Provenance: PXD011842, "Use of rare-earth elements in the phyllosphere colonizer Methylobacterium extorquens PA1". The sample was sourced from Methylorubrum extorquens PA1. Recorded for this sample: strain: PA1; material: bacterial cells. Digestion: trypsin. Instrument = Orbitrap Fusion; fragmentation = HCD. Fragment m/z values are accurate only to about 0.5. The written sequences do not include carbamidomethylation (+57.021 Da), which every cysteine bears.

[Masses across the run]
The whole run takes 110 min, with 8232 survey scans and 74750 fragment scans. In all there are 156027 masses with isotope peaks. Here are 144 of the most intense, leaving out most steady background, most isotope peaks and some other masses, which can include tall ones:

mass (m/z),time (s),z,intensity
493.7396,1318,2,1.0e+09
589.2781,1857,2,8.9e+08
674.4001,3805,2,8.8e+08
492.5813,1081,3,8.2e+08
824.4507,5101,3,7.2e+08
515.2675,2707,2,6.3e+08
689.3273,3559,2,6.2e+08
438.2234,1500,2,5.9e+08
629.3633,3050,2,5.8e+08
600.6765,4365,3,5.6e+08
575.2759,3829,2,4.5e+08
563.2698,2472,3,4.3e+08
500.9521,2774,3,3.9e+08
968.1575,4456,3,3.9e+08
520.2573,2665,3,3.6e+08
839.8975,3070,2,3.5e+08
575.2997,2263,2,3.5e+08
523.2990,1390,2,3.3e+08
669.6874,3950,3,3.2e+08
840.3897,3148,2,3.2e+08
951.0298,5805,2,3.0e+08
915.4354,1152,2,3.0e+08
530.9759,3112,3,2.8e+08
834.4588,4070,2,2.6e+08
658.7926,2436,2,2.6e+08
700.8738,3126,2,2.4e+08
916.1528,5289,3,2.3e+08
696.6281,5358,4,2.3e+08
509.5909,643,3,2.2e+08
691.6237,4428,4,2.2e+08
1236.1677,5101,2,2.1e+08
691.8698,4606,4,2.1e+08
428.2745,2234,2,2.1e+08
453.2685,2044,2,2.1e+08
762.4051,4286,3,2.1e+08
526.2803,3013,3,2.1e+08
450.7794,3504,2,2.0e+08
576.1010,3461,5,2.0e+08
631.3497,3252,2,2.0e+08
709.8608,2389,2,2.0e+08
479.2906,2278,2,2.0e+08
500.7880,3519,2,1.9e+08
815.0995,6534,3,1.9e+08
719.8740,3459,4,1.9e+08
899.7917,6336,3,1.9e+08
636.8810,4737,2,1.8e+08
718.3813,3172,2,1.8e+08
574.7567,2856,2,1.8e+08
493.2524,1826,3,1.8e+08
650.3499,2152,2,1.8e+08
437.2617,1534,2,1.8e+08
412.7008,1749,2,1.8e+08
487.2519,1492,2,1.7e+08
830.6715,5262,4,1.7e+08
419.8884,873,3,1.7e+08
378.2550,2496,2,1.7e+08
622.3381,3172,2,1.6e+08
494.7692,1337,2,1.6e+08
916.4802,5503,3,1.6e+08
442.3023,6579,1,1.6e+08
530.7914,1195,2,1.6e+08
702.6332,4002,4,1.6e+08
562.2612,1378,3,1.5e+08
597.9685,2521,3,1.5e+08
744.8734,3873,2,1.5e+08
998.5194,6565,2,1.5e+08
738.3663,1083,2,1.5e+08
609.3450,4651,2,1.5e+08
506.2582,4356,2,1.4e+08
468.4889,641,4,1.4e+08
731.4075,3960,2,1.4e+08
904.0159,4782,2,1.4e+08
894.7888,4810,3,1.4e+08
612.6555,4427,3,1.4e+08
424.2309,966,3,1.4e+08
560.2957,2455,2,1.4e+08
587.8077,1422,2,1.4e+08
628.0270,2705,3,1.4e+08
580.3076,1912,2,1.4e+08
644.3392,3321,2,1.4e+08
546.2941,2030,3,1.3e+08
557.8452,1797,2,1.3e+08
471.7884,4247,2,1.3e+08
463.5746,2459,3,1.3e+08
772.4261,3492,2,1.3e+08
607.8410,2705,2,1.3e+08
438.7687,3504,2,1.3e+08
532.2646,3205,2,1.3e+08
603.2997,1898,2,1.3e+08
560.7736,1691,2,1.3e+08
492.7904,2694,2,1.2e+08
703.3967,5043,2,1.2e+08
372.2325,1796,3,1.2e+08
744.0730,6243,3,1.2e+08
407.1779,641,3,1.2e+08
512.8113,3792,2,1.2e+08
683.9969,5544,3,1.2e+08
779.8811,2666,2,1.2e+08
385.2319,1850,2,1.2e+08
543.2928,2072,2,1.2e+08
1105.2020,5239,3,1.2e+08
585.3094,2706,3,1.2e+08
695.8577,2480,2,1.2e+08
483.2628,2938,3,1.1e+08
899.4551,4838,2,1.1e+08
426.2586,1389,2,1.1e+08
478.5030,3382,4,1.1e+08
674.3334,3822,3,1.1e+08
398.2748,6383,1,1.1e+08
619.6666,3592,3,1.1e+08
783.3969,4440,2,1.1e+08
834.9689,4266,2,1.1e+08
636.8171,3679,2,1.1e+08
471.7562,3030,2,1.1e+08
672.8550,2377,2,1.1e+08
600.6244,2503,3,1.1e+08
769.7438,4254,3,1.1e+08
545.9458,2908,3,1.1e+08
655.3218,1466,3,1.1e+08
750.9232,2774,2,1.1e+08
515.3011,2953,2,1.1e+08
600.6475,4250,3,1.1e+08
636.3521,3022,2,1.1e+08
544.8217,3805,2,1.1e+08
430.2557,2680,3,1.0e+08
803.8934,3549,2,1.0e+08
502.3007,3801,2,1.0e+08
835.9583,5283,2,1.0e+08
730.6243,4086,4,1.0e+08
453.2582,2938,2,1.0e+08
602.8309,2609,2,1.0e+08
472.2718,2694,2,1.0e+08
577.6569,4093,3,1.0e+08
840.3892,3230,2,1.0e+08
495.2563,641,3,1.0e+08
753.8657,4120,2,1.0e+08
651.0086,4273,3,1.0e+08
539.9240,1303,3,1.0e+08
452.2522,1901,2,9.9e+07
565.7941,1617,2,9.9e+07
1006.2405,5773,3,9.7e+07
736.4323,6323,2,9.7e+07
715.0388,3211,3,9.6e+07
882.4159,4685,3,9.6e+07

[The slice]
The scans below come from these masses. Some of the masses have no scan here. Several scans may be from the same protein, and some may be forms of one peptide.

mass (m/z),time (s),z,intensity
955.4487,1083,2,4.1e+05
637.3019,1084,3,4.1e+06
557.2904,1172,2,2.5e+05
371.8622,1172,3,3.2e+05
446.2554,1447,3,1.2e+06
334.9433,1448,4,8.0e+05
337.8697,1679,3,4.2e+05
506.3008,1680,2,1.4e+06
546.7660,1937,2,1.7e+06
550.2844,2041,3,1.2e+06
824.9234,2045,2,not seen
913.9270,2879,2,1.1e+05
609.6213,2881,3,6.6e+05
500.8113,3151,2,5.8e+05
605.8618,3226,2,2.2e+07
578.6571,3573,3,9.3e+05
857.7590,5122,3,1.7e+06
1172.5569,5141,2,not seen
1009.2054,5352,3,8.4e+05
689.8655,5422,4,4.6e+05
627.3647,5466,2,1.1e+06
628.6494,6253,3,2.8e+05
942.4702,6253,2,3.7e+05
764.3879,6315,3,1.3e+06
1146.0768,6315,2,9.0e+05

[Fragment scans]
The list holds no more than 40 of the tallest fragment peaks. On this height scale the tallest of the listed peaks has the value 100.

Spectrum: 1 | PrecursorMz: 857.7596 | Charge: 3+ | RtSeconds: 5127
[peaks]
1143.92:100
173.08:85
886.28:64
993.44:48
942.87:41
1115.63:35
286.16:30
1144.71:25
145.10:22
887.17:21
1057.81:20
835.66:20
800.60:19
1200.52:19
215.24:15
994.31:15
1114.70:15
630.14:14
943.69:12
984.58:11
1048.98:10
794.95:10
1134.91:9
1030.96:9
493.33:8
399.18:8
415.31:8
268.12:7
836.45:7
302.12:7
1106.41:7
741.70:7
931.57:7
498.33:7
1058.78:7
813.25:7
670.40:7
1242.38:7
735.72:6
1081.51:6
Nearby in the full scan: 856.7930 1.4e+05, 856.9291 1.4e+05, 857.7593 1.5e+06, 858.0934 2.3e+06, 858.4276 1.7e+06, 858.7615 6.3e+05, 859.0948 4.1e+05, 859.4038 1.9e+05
Fragment assignments: 493.33 [y4] | 984.58 [y8] | 735.72 [y12++] | 835.66 [y14++] | 886.28 [y15++] | 942.87 [y16++] | 993.44 [y17++] | 1057.81 [y18++] | 1143.92 [y20++] | 1200.52 [y21++] | 173.08 [b1] | 286.16 [b2] | 268.12 [b2-H2O] | 670.40 [b6-H2O] | 1030.96 [b18-H2O++] | 145.10 [a1]
Putative peptide: [Carbamyl]-EIGDETITAEDLKEQLIHSMQK, 0.85

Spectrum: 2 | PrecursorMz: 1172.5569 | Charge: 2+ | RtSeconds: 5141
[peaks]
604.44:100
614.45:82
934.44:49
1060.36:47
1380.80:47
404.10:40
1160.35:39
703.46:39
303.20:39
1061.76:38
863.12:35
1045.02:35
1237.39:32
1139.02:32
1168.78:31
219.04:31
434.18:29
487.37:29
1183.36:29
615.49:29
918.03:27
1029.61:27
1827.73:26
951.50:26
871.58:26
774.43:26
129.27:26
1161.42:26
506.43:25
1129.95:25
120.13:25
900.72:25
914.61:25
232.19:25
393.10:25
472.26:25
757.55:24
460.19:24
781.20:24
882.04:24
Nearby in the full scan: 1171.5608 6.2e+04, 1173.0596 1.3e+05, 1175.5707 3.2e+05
Fragment assignments: 232.19 [y2] | 303.20 [y3] | 434.18 [y4] | 604.44 [y6] | 703.46 [y7] | 774.43 [y8] | 1061.76 [y11] | 1160.35 [y12] | 1380.80 [y14] | 1827.73 [y18] | 219.04 [b2] | 404.10 [b4] | 757.55 [y8-NH3] | 914.61 [y18++ or y10-H2O] | 1161.42 [y12 isotope]
Putative peptide: FAGQITGCEGYVESAAVGLMAGR, 0.99

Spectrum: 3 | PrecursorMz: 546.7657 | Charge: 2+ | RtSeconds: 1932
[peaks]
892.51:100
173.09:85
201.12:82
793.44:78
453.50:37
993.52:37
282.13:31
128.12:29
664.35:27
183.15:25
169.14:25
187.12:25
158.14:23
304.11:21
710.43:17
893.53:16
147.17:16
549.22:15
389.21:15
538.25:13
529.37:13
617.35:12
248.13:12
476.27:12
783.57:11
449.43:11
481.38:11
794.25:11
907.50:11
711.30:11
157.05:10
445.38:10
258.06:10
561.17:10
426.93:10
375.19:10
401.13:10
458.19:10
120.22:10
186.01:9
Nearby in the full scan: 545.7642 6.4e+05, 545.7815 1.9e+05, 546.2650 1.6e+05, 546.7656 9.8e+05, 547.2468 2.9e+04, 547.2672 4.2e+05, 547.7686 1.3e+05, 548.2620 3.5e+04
Fragment assignments: 147.17 [y1] | 389.21 [y3] | 549.22 [y4] | 664.35 [y5] | 793.44 [y6] | 892.51 [y7] | 993.52 [y8] | 201.12 [b2] | 183.15 [b2-H2O] | 282.13 [b3-H2O] | 173.09 [a2] | 794.25 [y6 isotope] | 893.53 [y7 isotope]
Putative peptide: VTVEDCIEK, 0.99

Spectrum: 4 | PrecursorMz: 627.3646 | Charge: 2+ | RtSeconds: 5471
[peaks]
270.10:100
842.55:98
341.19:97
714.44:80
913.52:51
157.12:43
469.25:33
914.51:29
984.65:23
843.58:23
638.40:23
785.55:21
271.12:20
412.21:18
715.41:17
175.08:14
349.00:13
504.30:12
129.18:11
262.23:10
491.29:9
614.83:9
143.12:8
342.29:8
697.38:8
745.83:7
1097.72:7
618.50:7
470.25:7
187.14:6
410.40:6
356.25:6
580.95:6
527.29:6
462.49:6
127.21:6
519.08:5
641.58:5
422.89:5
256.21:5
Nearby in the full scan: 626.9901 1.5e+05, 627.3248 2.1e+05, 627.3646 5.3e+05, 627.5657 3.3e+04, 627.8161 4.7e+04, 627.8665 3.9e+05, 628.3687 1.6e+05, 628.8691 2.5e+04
Fragment assignments: 175.08 [y1] | 504.30 [y4] | 714.44 [y6] | 785.55 [y7] | 842.55 [y8] | 913.52 [y9] | 984.65 [y10] | 1097.72 [y11] | 157.12 [b1] | 270.10 [b2] | 341.19 [b3] | 412.21 [b4] | 469.25 [b5] | 697.38 [y6-NH3] | 349.00 [y6-H2O++] | 129.18 [a1] | 618.50 [precursor-H2O++] | 470.25 [b5 isotope] | 715.41 [y6 isotope] | 843.58 [y8 isotope] | 914.51 [y9 isotope]
Putative peptide: [Carbamyl]-LLAAGAPLTVER, 0.90

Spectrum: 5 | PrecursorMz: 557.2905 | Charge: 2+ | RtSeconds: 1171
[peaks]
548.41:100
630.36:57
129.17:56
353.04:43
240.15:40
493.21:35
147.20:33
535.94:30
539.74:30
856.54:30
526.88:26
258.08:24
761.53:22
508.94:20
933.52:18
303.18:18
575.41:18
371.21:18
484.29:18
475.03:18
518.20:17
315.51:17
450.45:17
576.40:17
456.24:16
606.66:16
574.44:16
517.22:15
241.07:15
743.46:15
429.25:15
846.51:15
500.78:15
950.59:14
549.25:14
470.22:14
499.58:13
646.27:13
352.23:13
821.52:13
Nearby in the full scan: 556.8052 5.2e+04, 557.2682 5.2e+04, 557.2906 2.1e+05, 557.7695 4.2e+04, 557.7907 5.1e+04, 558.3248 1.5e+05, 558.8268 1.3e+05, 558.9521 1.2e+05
Fragment assignments: 147.20 [y1] | 493.21 [y4] | 630.36 [y5] | 743.46 [y6] | 856.54 [y7] | 258.08 [b2] | 371.21 [b3] | 484.29 [b4] | 129.17 [y1-H2O] | 240.15 [b2-H2O] | 548.41 [precursor-H2O++]
Putative peptide: EQLIHSMQK, 0.99

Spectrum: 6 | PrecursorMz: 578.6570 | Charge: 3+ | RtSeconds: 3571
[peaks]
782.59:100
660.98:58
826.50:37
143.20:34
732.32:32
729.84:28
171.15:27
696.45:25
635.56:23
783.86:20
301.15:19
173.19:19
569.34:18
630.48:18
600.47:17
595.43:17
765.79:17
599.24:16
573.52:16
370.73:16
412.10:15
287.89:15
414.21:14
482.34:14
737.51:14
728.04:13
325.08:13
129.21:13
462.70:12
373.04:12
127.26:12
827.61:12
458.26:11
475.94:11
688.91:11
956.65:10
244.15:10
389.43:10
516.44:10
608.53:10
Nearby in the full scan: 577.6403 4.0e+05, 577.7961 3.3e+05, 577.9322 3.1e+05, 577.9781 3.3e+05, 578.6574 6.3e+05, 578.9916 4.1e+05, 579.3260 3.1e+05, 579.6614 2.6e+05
Fragment assignments: 826.50 [y7] | 482.34 [y8++] | 660.98 [y11++] | 696.45 [y12++] | 732.32 [y13++] | 782.59 [y14++] | 171.15 [b2] | 414.21 [b5] | 595.43 [y10-H2O++] | 143.20 [a2] | 244.15 [a3] | 827.61 [y7 isotope]
Putative peptide: AVTAALEDHPNITILR, 0.99

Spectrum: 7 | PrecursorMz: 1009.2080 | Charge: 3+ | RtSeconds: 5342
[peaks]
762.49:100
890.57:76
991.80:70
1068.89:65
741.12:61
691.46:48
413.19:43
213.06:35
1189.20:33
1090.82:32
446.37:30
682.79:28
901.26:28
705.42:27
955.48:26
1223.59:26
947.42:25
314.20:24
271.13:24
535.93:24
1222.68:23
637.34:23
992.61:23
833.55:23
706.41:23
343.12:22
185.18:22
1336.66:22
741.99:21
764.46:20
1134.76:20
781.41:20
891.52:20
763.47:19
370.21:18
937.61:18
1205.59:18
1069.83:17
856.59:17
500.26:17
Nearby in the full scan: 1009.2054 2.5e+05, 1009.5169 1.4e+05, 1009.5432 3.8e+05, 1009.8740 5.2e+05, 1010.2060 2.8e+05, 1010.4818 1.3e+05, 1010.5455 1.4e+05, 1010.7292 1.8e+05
Fragment assignments: 446.37 [y4] | 705.42 [y7] | 762.49 [y8] | 833.55 [y9] | 890.57 [y10] | 991.80 [y11] | 1090.82 [y12] | 213.06 [b2] | 413.19 [b4] | 856.59 [b8] | 955.48 [b9] | 691.46 [b13++] | 741.12 [b14++] | 1068.89 [b20++] | 764.46 [y16-H2O++] | 937.61 [b9-H2O] | 185.18 [a2] | 763.47 [y8 isotope] | 891.52 [y10 isotope] | 992.61 [y11 isotope]
Putative peptide: IVAEPMSQVLGQQVVIENVTGAGGTTGITR, 0.90

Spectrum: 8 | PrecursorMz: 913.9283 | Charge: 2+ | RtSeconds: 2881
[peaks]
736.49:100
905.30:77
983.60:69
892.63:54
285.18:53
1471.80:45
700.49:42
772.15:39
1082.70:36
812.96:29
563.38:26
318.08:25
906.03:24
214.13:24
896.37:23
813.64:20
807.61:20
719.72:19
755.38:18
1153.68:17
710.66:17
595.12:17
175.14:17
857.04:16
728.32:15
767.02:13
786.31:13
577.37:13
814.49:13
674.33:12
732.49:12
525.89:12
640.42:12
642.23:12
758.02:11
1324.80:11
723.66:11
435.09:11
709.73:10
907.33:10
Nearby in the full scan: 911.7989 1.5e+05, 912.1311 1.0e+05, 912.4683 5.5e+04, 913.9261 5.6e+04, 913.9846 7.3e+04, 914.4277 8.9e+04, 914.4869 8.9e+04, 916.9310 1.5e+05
Fragment assignments: 435.09 [y3] | 563.38 [y4] | 700.49 [y5] | 813.64 [y6] | 983.60 [y8] | 1082.70 [y9] | 1153.68 [y10] | 577.37 [y10++] | 1324.80 [y12] | 755.38 [y14++] | 812.96 [y15++] | 318.08 [b3] | 674.33 [b7] | 728.32 [b8-NH3] | 175.14 [y1 or a2] | 905.30 [precursor-H2O++] | 814.49 [y6 isotope]
Putative peptide: SDDANGNAVGLLHQEMR, 0.99

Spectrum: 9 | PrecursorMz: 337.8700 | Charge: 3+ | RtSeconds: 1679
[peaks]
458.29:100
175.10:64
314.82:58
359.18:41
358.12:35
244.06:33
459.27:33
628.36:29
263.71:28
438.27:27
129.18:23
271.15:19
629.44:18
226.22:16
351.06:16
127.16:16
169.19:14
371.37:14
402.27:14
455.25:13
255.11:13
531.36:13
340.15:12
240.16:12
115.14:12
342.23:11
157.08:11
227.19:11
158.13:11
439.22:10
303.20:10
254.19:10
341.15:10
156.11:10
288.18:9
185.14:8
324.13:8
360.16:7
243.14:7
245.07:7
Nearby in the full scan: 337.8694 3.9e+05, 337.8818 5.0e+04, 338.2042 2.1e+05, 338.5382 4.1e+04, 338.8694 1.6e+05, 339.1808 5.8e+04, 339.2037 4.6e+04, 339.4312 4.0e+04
Fragment assignments: 175.10 [y1] | 288.18 [y2] | 359.18 [y3] | 458.29 [y4] | 244.06 [b2] | 358.12 [b3] | 455.25 [b4] | 157.08 [y1-H2O] | 271.15 [y2-NH3] | 342.23 [y3-NH3] | 340.15 [b3-H2O] | 360.16 [y3 isotope] | 459.27 [y4 isotope]
Putative peptide: DKNPVVALR, 0.99

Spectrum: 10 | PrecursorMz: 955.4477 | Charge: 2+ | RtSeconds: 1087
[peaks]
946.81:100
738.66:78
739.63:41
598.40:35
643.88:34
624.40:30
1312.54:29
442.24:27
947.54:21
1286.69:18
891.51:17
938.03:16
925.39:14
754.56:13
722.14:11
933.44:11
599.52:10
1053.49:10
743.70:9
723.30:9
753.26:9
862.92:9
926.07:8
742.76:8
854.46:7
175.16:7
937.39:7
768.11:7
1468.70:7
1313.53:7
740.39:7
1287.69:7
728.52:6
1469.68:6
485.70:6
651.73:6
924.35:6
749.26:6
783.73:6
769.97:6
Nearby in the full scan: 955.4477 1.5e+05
Fragment assignments: 175.16 [y1] | 442.24 [y4] | 598.40 [y5] | 1286.69 [y12] | 643.88 [y12++] | 769.97 [y14++] | 862.92 [y15++] | 624.40 [b5] | 753.26 [b6] | 925.39 [b8] | 1053.49 [b9] | 1312.54 [b12] | 1468.70 [b13] | 946.81 [precursor-H2O++] | 599.52 [y5 isotope] | 1287.69 [y12 isotope] | 1313.53 [b12 isotope] | 1469.68 [b13 isotope]
Putative peptide: GQWHDETAQGSDRPVAR, 0.99

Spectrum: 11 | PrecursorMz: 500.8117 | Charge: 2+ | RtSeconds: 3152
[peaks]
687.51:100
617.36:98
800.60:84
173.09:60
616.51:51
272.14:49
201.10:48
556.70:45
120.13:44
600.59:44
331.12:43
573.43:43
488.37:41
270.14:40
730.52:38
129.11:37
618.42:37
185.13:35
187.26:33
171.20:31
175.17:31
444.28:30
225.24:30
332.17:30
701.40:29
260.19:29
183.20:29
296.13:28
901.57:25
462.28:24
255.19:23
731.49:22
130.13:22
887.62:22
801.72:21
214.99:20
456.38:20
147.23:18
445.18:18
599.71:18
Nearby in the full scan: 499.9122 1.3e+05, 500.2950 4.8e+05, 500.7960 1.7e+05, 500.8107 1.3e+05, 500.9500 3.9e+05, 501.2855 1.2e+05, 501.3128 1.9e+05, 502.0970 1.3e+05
Fragment assignments: 175.17 [y1] | 488.37 [y4] | 616.51 [y5] | 687.51 [y6] | 800.60 [y7] | 901.57 [y8] | 201.10 [b2] | 183.20 [b2-H2O] | 296.13 [b3-H2O] | 173.09 [a2] | 801.72 [y7 isotope]
Putative peptide: VTLAQSLIR, 0.99

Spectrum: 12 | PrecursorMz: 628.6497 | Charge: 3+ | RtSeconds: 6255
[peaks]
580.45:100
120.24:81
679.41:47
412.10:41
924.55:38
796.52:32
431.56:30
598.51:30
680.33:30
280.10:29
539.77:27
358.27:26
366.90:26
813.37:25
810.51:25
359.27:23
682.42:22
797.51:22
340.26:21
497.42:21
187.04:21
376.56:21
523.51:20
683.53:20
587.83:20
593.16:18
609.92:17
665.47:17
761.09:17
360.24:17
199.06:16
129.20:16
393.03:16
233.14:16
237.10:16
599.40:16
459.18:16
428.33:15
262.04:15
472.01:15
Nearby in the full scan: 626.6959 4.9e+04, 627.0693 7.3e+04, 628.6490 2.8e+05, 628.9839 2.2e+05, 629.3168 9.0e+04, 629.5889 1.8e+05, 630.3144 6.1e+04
Fragment assignments: 376.56 [y3] | 523.51 [y4] | 580.45 [y5] | 679.41 [y6] | 810.51 [y7] | 924.55 [y8] | 593.16 [y10++] | 358.27 [b3] | 813.37 [b8] | 129.20 [y1-H2O] | 682.42 [b7-H2O] | 472.01 [b9-H2O++] | 340.26 [b3-H2O or y6++] | 120.24 [Imm-F]
Putative peptide: QDNALGTLFNMVGFQTK, 0.99

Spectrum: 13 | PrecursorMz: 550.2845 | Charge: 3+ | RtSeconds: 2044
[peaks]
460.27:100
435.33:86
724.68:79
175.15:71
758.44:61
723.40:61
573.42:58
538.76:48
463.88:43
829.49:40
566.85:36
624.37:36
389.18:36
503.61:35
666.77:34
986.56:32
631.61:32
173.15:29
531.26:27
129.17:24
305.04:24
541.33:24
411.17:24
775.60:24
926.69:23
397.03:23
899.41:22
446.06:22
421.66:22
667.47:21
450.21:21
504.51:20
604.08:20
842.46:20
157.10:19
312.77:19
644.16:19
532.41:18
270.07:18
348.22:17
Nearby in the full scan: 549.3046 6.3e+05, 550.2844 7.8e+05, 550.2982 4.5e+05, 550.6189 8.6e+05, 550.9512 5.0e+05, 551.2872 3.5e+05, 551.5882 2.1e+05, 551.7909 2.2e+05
Fragment assignments: 175.15 [y1] | 389.18 [y3] | 460.27 [y4] | 573.42 [y5] | 758.44 [y8] | 829.49 [y9] | 926.69 [y10] | 463.88 [y10++] | 173.15 [b2] | 624.37 [b6] | 312.77 [b6++] | 723.40 [b7] | 411.17 [b8++] | 503.61 [b11++] | 538.76 [b12++] | 157.10 [y1-H2O] | 270.07 [b3-H2O]
Putative peptide: TADAHQVPAGGALAVDR, 0.99

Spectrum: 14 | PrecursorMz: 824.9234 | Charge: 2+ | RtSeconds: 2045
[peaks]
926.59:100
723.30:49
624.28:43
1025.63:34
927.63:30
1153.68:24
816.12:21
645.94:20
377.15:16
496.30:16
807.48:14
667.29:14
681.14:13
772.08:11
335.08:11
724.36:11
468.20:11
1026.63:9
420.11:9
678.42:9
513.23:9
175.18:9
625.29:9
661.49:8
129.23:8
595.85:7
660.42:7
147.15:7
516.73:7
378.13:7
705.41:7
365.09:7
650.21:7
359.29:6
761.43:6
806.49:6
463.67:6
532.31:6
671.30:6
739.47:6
Same neutral mass as scan 13, in a different charge state and at about the same time. Recurring here: scan 13's b6, b7, y1, y10 and y10++.
Fragment assignments: 175.18 [y1] | 926.59 [y10] | 463.67 [y10++] | 1025.63 [y11] | 513.23 [y11++] | 1153.68 [y12] | 645.94 [y13++] | 359.29 [b4] | 496.30 [b5] | 624.28 [b6] | 723.30 [b7] | 705.41 [b7-H2O] | 468.20 [a5] | 816.12 [precursor-H2O++] | 625.29 [b6 isotope] | 724.36 [b7 isotope] | 927.63 [y10 isotope] | 1026.63 [y11 isotope]
Putative peptide: TADAHQVPAGGALAVDR, 0.90

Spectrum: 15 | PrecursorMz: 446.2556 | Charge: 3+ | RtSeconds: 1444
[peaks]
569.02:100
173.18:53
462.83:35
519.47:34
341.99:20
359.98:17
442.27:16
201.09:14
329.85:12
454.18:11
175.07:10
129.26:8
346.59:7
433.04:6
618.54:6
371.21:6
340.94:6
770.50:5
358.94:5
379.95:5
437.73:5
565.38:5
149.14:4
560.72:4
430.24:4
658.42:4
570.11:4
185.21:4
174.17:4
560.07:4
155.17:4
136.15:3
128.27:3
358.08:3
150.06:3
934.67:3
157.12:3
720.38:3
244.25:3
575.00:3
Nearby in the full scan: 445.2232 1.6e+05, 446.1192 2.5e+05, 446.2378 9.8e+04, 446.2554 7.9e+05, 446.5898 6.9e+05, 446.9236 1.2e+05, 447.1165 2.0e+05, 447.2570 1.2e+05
Fragment assignments: 175.07 [y1] | 371.21 [y3] | 658.42 [y5] | 329.85 [y5++] | 462.83 [y7++] | 519.47 [y8++] | 569.02 [y9++] | 618.54 [y10++] | 201.09 [b2] | 157.12 [y1-H2O] | 173.18 [a2] | 454.18 [y7-NH3++ or y7-H2O++]
Putative peptide: TVVLHEMRPVR, 0.98

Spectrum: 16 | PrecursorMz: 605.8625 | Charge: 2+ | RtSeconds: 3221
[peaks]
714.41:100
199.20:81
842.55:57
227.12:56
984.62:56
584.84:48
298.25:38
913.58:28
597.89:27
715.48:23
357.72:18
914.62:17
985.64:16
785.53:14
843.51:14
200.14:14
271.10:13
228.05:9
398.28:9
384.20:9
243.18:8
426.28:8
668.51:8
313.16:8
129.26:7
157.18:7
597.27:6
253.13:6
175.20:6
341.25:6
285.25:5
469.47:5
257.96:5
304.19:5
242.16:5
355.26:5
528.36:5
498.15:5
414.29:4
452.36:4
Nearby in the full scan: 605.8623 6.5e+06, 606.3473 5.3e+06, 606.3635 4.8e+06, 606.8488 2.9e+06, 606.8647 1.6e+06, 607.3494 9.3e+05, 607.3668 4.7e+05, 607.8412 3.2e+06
Against scan 4, this peptide measures about 43.00 Da lighter. The peaks in common include that scan's y1, y6, y7, y8, y9 and y10. Shifted by that mass: that scan's b2 to 227.12, b3 to 298.25, b5 to 426.28.
Fragment assignments: 175.20 [y1] | 304.19 [y2] | 714.41 [y6] | 357.72 [y6++] | 785.53 [y7] | 842.55 [y8] | 913.58 [y9] | 984.62 [y10] | 227.12 [b2] | 298.25 [b3] | 426.28 [b5] | 157.18 [y1-H2O] | 199.20 [a2] | 341.25 [a4] | 398.28 [a5] | 715.48 [y6 isotope] | 843.51 [y8 isotope] | 914.62 [y9 isotope] | 985.64 [y10 isotope]
Putative peptide: LLAAGAPLTVER, 0.99

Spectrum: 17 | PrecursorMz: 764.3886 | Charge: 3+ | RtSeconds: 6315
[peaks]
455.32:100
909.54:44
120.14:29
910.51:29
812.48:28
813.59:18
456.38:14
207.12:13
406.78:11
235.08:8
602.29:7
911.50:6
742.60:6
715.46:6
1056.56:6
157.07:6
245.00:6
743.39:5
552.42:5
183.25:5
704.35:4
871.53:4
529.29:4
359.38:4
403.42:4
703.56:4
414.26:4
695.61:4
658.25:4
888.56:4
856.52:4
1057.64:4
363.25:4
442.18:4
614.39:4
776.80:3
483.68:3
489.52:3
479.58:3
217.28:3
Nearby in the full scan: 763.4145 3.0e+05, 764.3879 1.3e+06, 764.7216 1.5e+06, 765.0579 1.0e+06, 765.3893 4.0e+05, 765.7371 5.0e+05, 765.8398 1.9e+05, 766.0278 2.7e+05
Fragment assignments: 602.29 [y5] | 715.46 [y6] | 812.48 [y7] | 406.78 [y7++] | 909.54 [y8] | 455.32 [y8++] | 1056.56 [y9] | 235.08 [b2] | 363.25 [b3] | 157.07 [y1-H2O] | 442.18 [b4-H2O] | 207.12 [a2] | 120.14 [Imm-F] | 813.59 [y7 isotope] | 910.51 [y8 isotope] | 1057.64 [y9 isotope]
Putative peptide: SFQPMNVNFGLFPPLAQMPR, 0.90

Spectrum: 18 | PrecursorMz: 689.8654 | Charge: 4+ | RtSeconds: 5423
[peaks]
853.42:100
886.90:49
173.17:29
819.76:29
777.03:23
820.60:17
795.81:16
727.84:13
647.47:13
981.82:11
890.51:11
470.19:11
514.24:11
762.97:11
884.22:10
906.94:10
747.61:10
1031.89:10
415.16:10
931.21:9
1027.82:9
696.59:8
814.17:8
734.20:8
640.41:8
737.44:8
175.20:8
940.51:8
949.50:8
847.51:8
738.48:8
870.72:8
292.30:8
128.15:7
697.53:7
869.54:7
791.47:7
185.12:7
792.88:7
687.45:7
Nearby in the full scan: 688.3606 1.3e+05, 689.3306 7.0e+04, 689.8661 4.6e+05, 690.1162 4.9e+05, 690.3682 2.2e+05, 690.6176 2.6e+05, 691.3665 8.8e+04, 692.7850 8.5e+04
Fragment assignments: 175.20 [y1] | 470.19 [y4] | 292.30 [y5++] | 696.59 [y6] | 795.81 [y7] | 792.88 [y13++] | 777.03 [y19+++] | 886.90 [y22+++] | 981.82 [b16++] | 173.17 [a2]
Putative peptide: VTVEDCIEKVENRFELVLLASHR, 0.99

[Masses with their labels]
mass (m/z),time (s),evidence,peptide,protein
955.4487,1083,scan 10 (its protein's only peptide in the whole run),GQWHDETAQGSDRPVAR,DUF2188 domain-containing protein (A0A1P8QLF0) (rests on one peptide)
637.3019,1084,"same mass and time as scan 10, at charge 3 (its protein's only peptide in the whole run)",GQWHDETAQGSDRPVAR,DUF2188 domain-containing protein (A0A1P8QLF0) (rests on one peptide)
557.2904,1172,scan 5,EQLIHSMQK,rpoZ
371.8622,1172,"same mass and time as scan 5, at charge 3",EQLIHSMQK,rpoZ
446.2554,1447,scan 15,TVVLHEMRPVR,trmFO
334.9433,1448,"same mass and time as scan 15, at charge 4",TVVLHEMRPVR,trmFO
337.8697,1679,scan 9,DKNPVVALR,rpoZ
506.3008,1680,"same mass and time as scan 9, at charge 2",DKNPVVALR,rpoZ
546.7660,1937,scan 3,VTVEDCIEK,rpoZ
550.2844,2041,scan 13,TADAHQVPAGGALAVDR,trmFO
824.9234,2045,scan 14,TADAHQVPAGGALAVDR,trmFO
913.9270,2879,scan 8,SDDANGNAVGLLHQEMR,trmFO
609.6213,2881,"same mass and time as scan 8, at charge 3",SDDANGNAVGLLHQEMR,trmFO
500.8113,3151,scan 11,VTLAQSLIR,Uncharacterized protein (A0A2N9AL19)
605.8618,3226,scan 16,LLAAGAPLTVER,rpoZ
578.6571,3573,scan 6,AVTAALEDHPNITILR,trmFO
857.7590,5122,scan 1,[Carbamyl]-EIGDETITAEDLKEQLIHSMQK,rpoZ
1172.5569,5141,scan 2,FAGQITGCEGYVESAAVGLMAGR,trmFO
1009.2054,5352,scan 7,IVAEPMSQVLGQQVVIENVTGAGGTTGITR,Tripartite tricarboxylate transporter substrate binding protein BugD (A0AAX3WKJ7)
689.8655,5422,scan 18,VTVEDCIEKVENRFELVLLASHR,rpoZ
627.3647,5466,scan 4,[Carbamyl]-LLAAGAPLTVER,rpoZ
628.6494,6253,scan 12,QDNALGTLFNMVGFQTK,trmFO
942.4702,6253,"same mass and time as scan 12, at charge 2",QDNALGTLFNMVGFQTK,trmFO
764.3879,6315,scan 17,SFQPMNVNFGLFPPLAQMPR,trmFO
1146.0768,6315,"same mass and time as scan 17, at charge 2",SFQPMNVNFGLFPPLAQMPR,trmFO

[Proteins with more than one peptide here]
- Scans 1, 3, 4, 5, 9, 16 and 18: 6 peptides of DNA-directed RNA polymerase subunit omega (rpoZ, A9VYZ2, Methylorubrum extorquens). These scans cover residues 4-26, 29-40 and 43-73 of its 136 residues.
- Scans 2, 6, 8, 12, 13, 14, 15 and 17: 7 peptides of Methylenetetrahydrofolate--tRNA-(uracil-5-)-methyltransferase TrmFO (trmFO, A9VXT4, Methylorubrum extorquens). These scans cover residues 27-37, 58-74, 83-99, 105-120, 277-293, 346-368 and 413-432 of its 474 residues.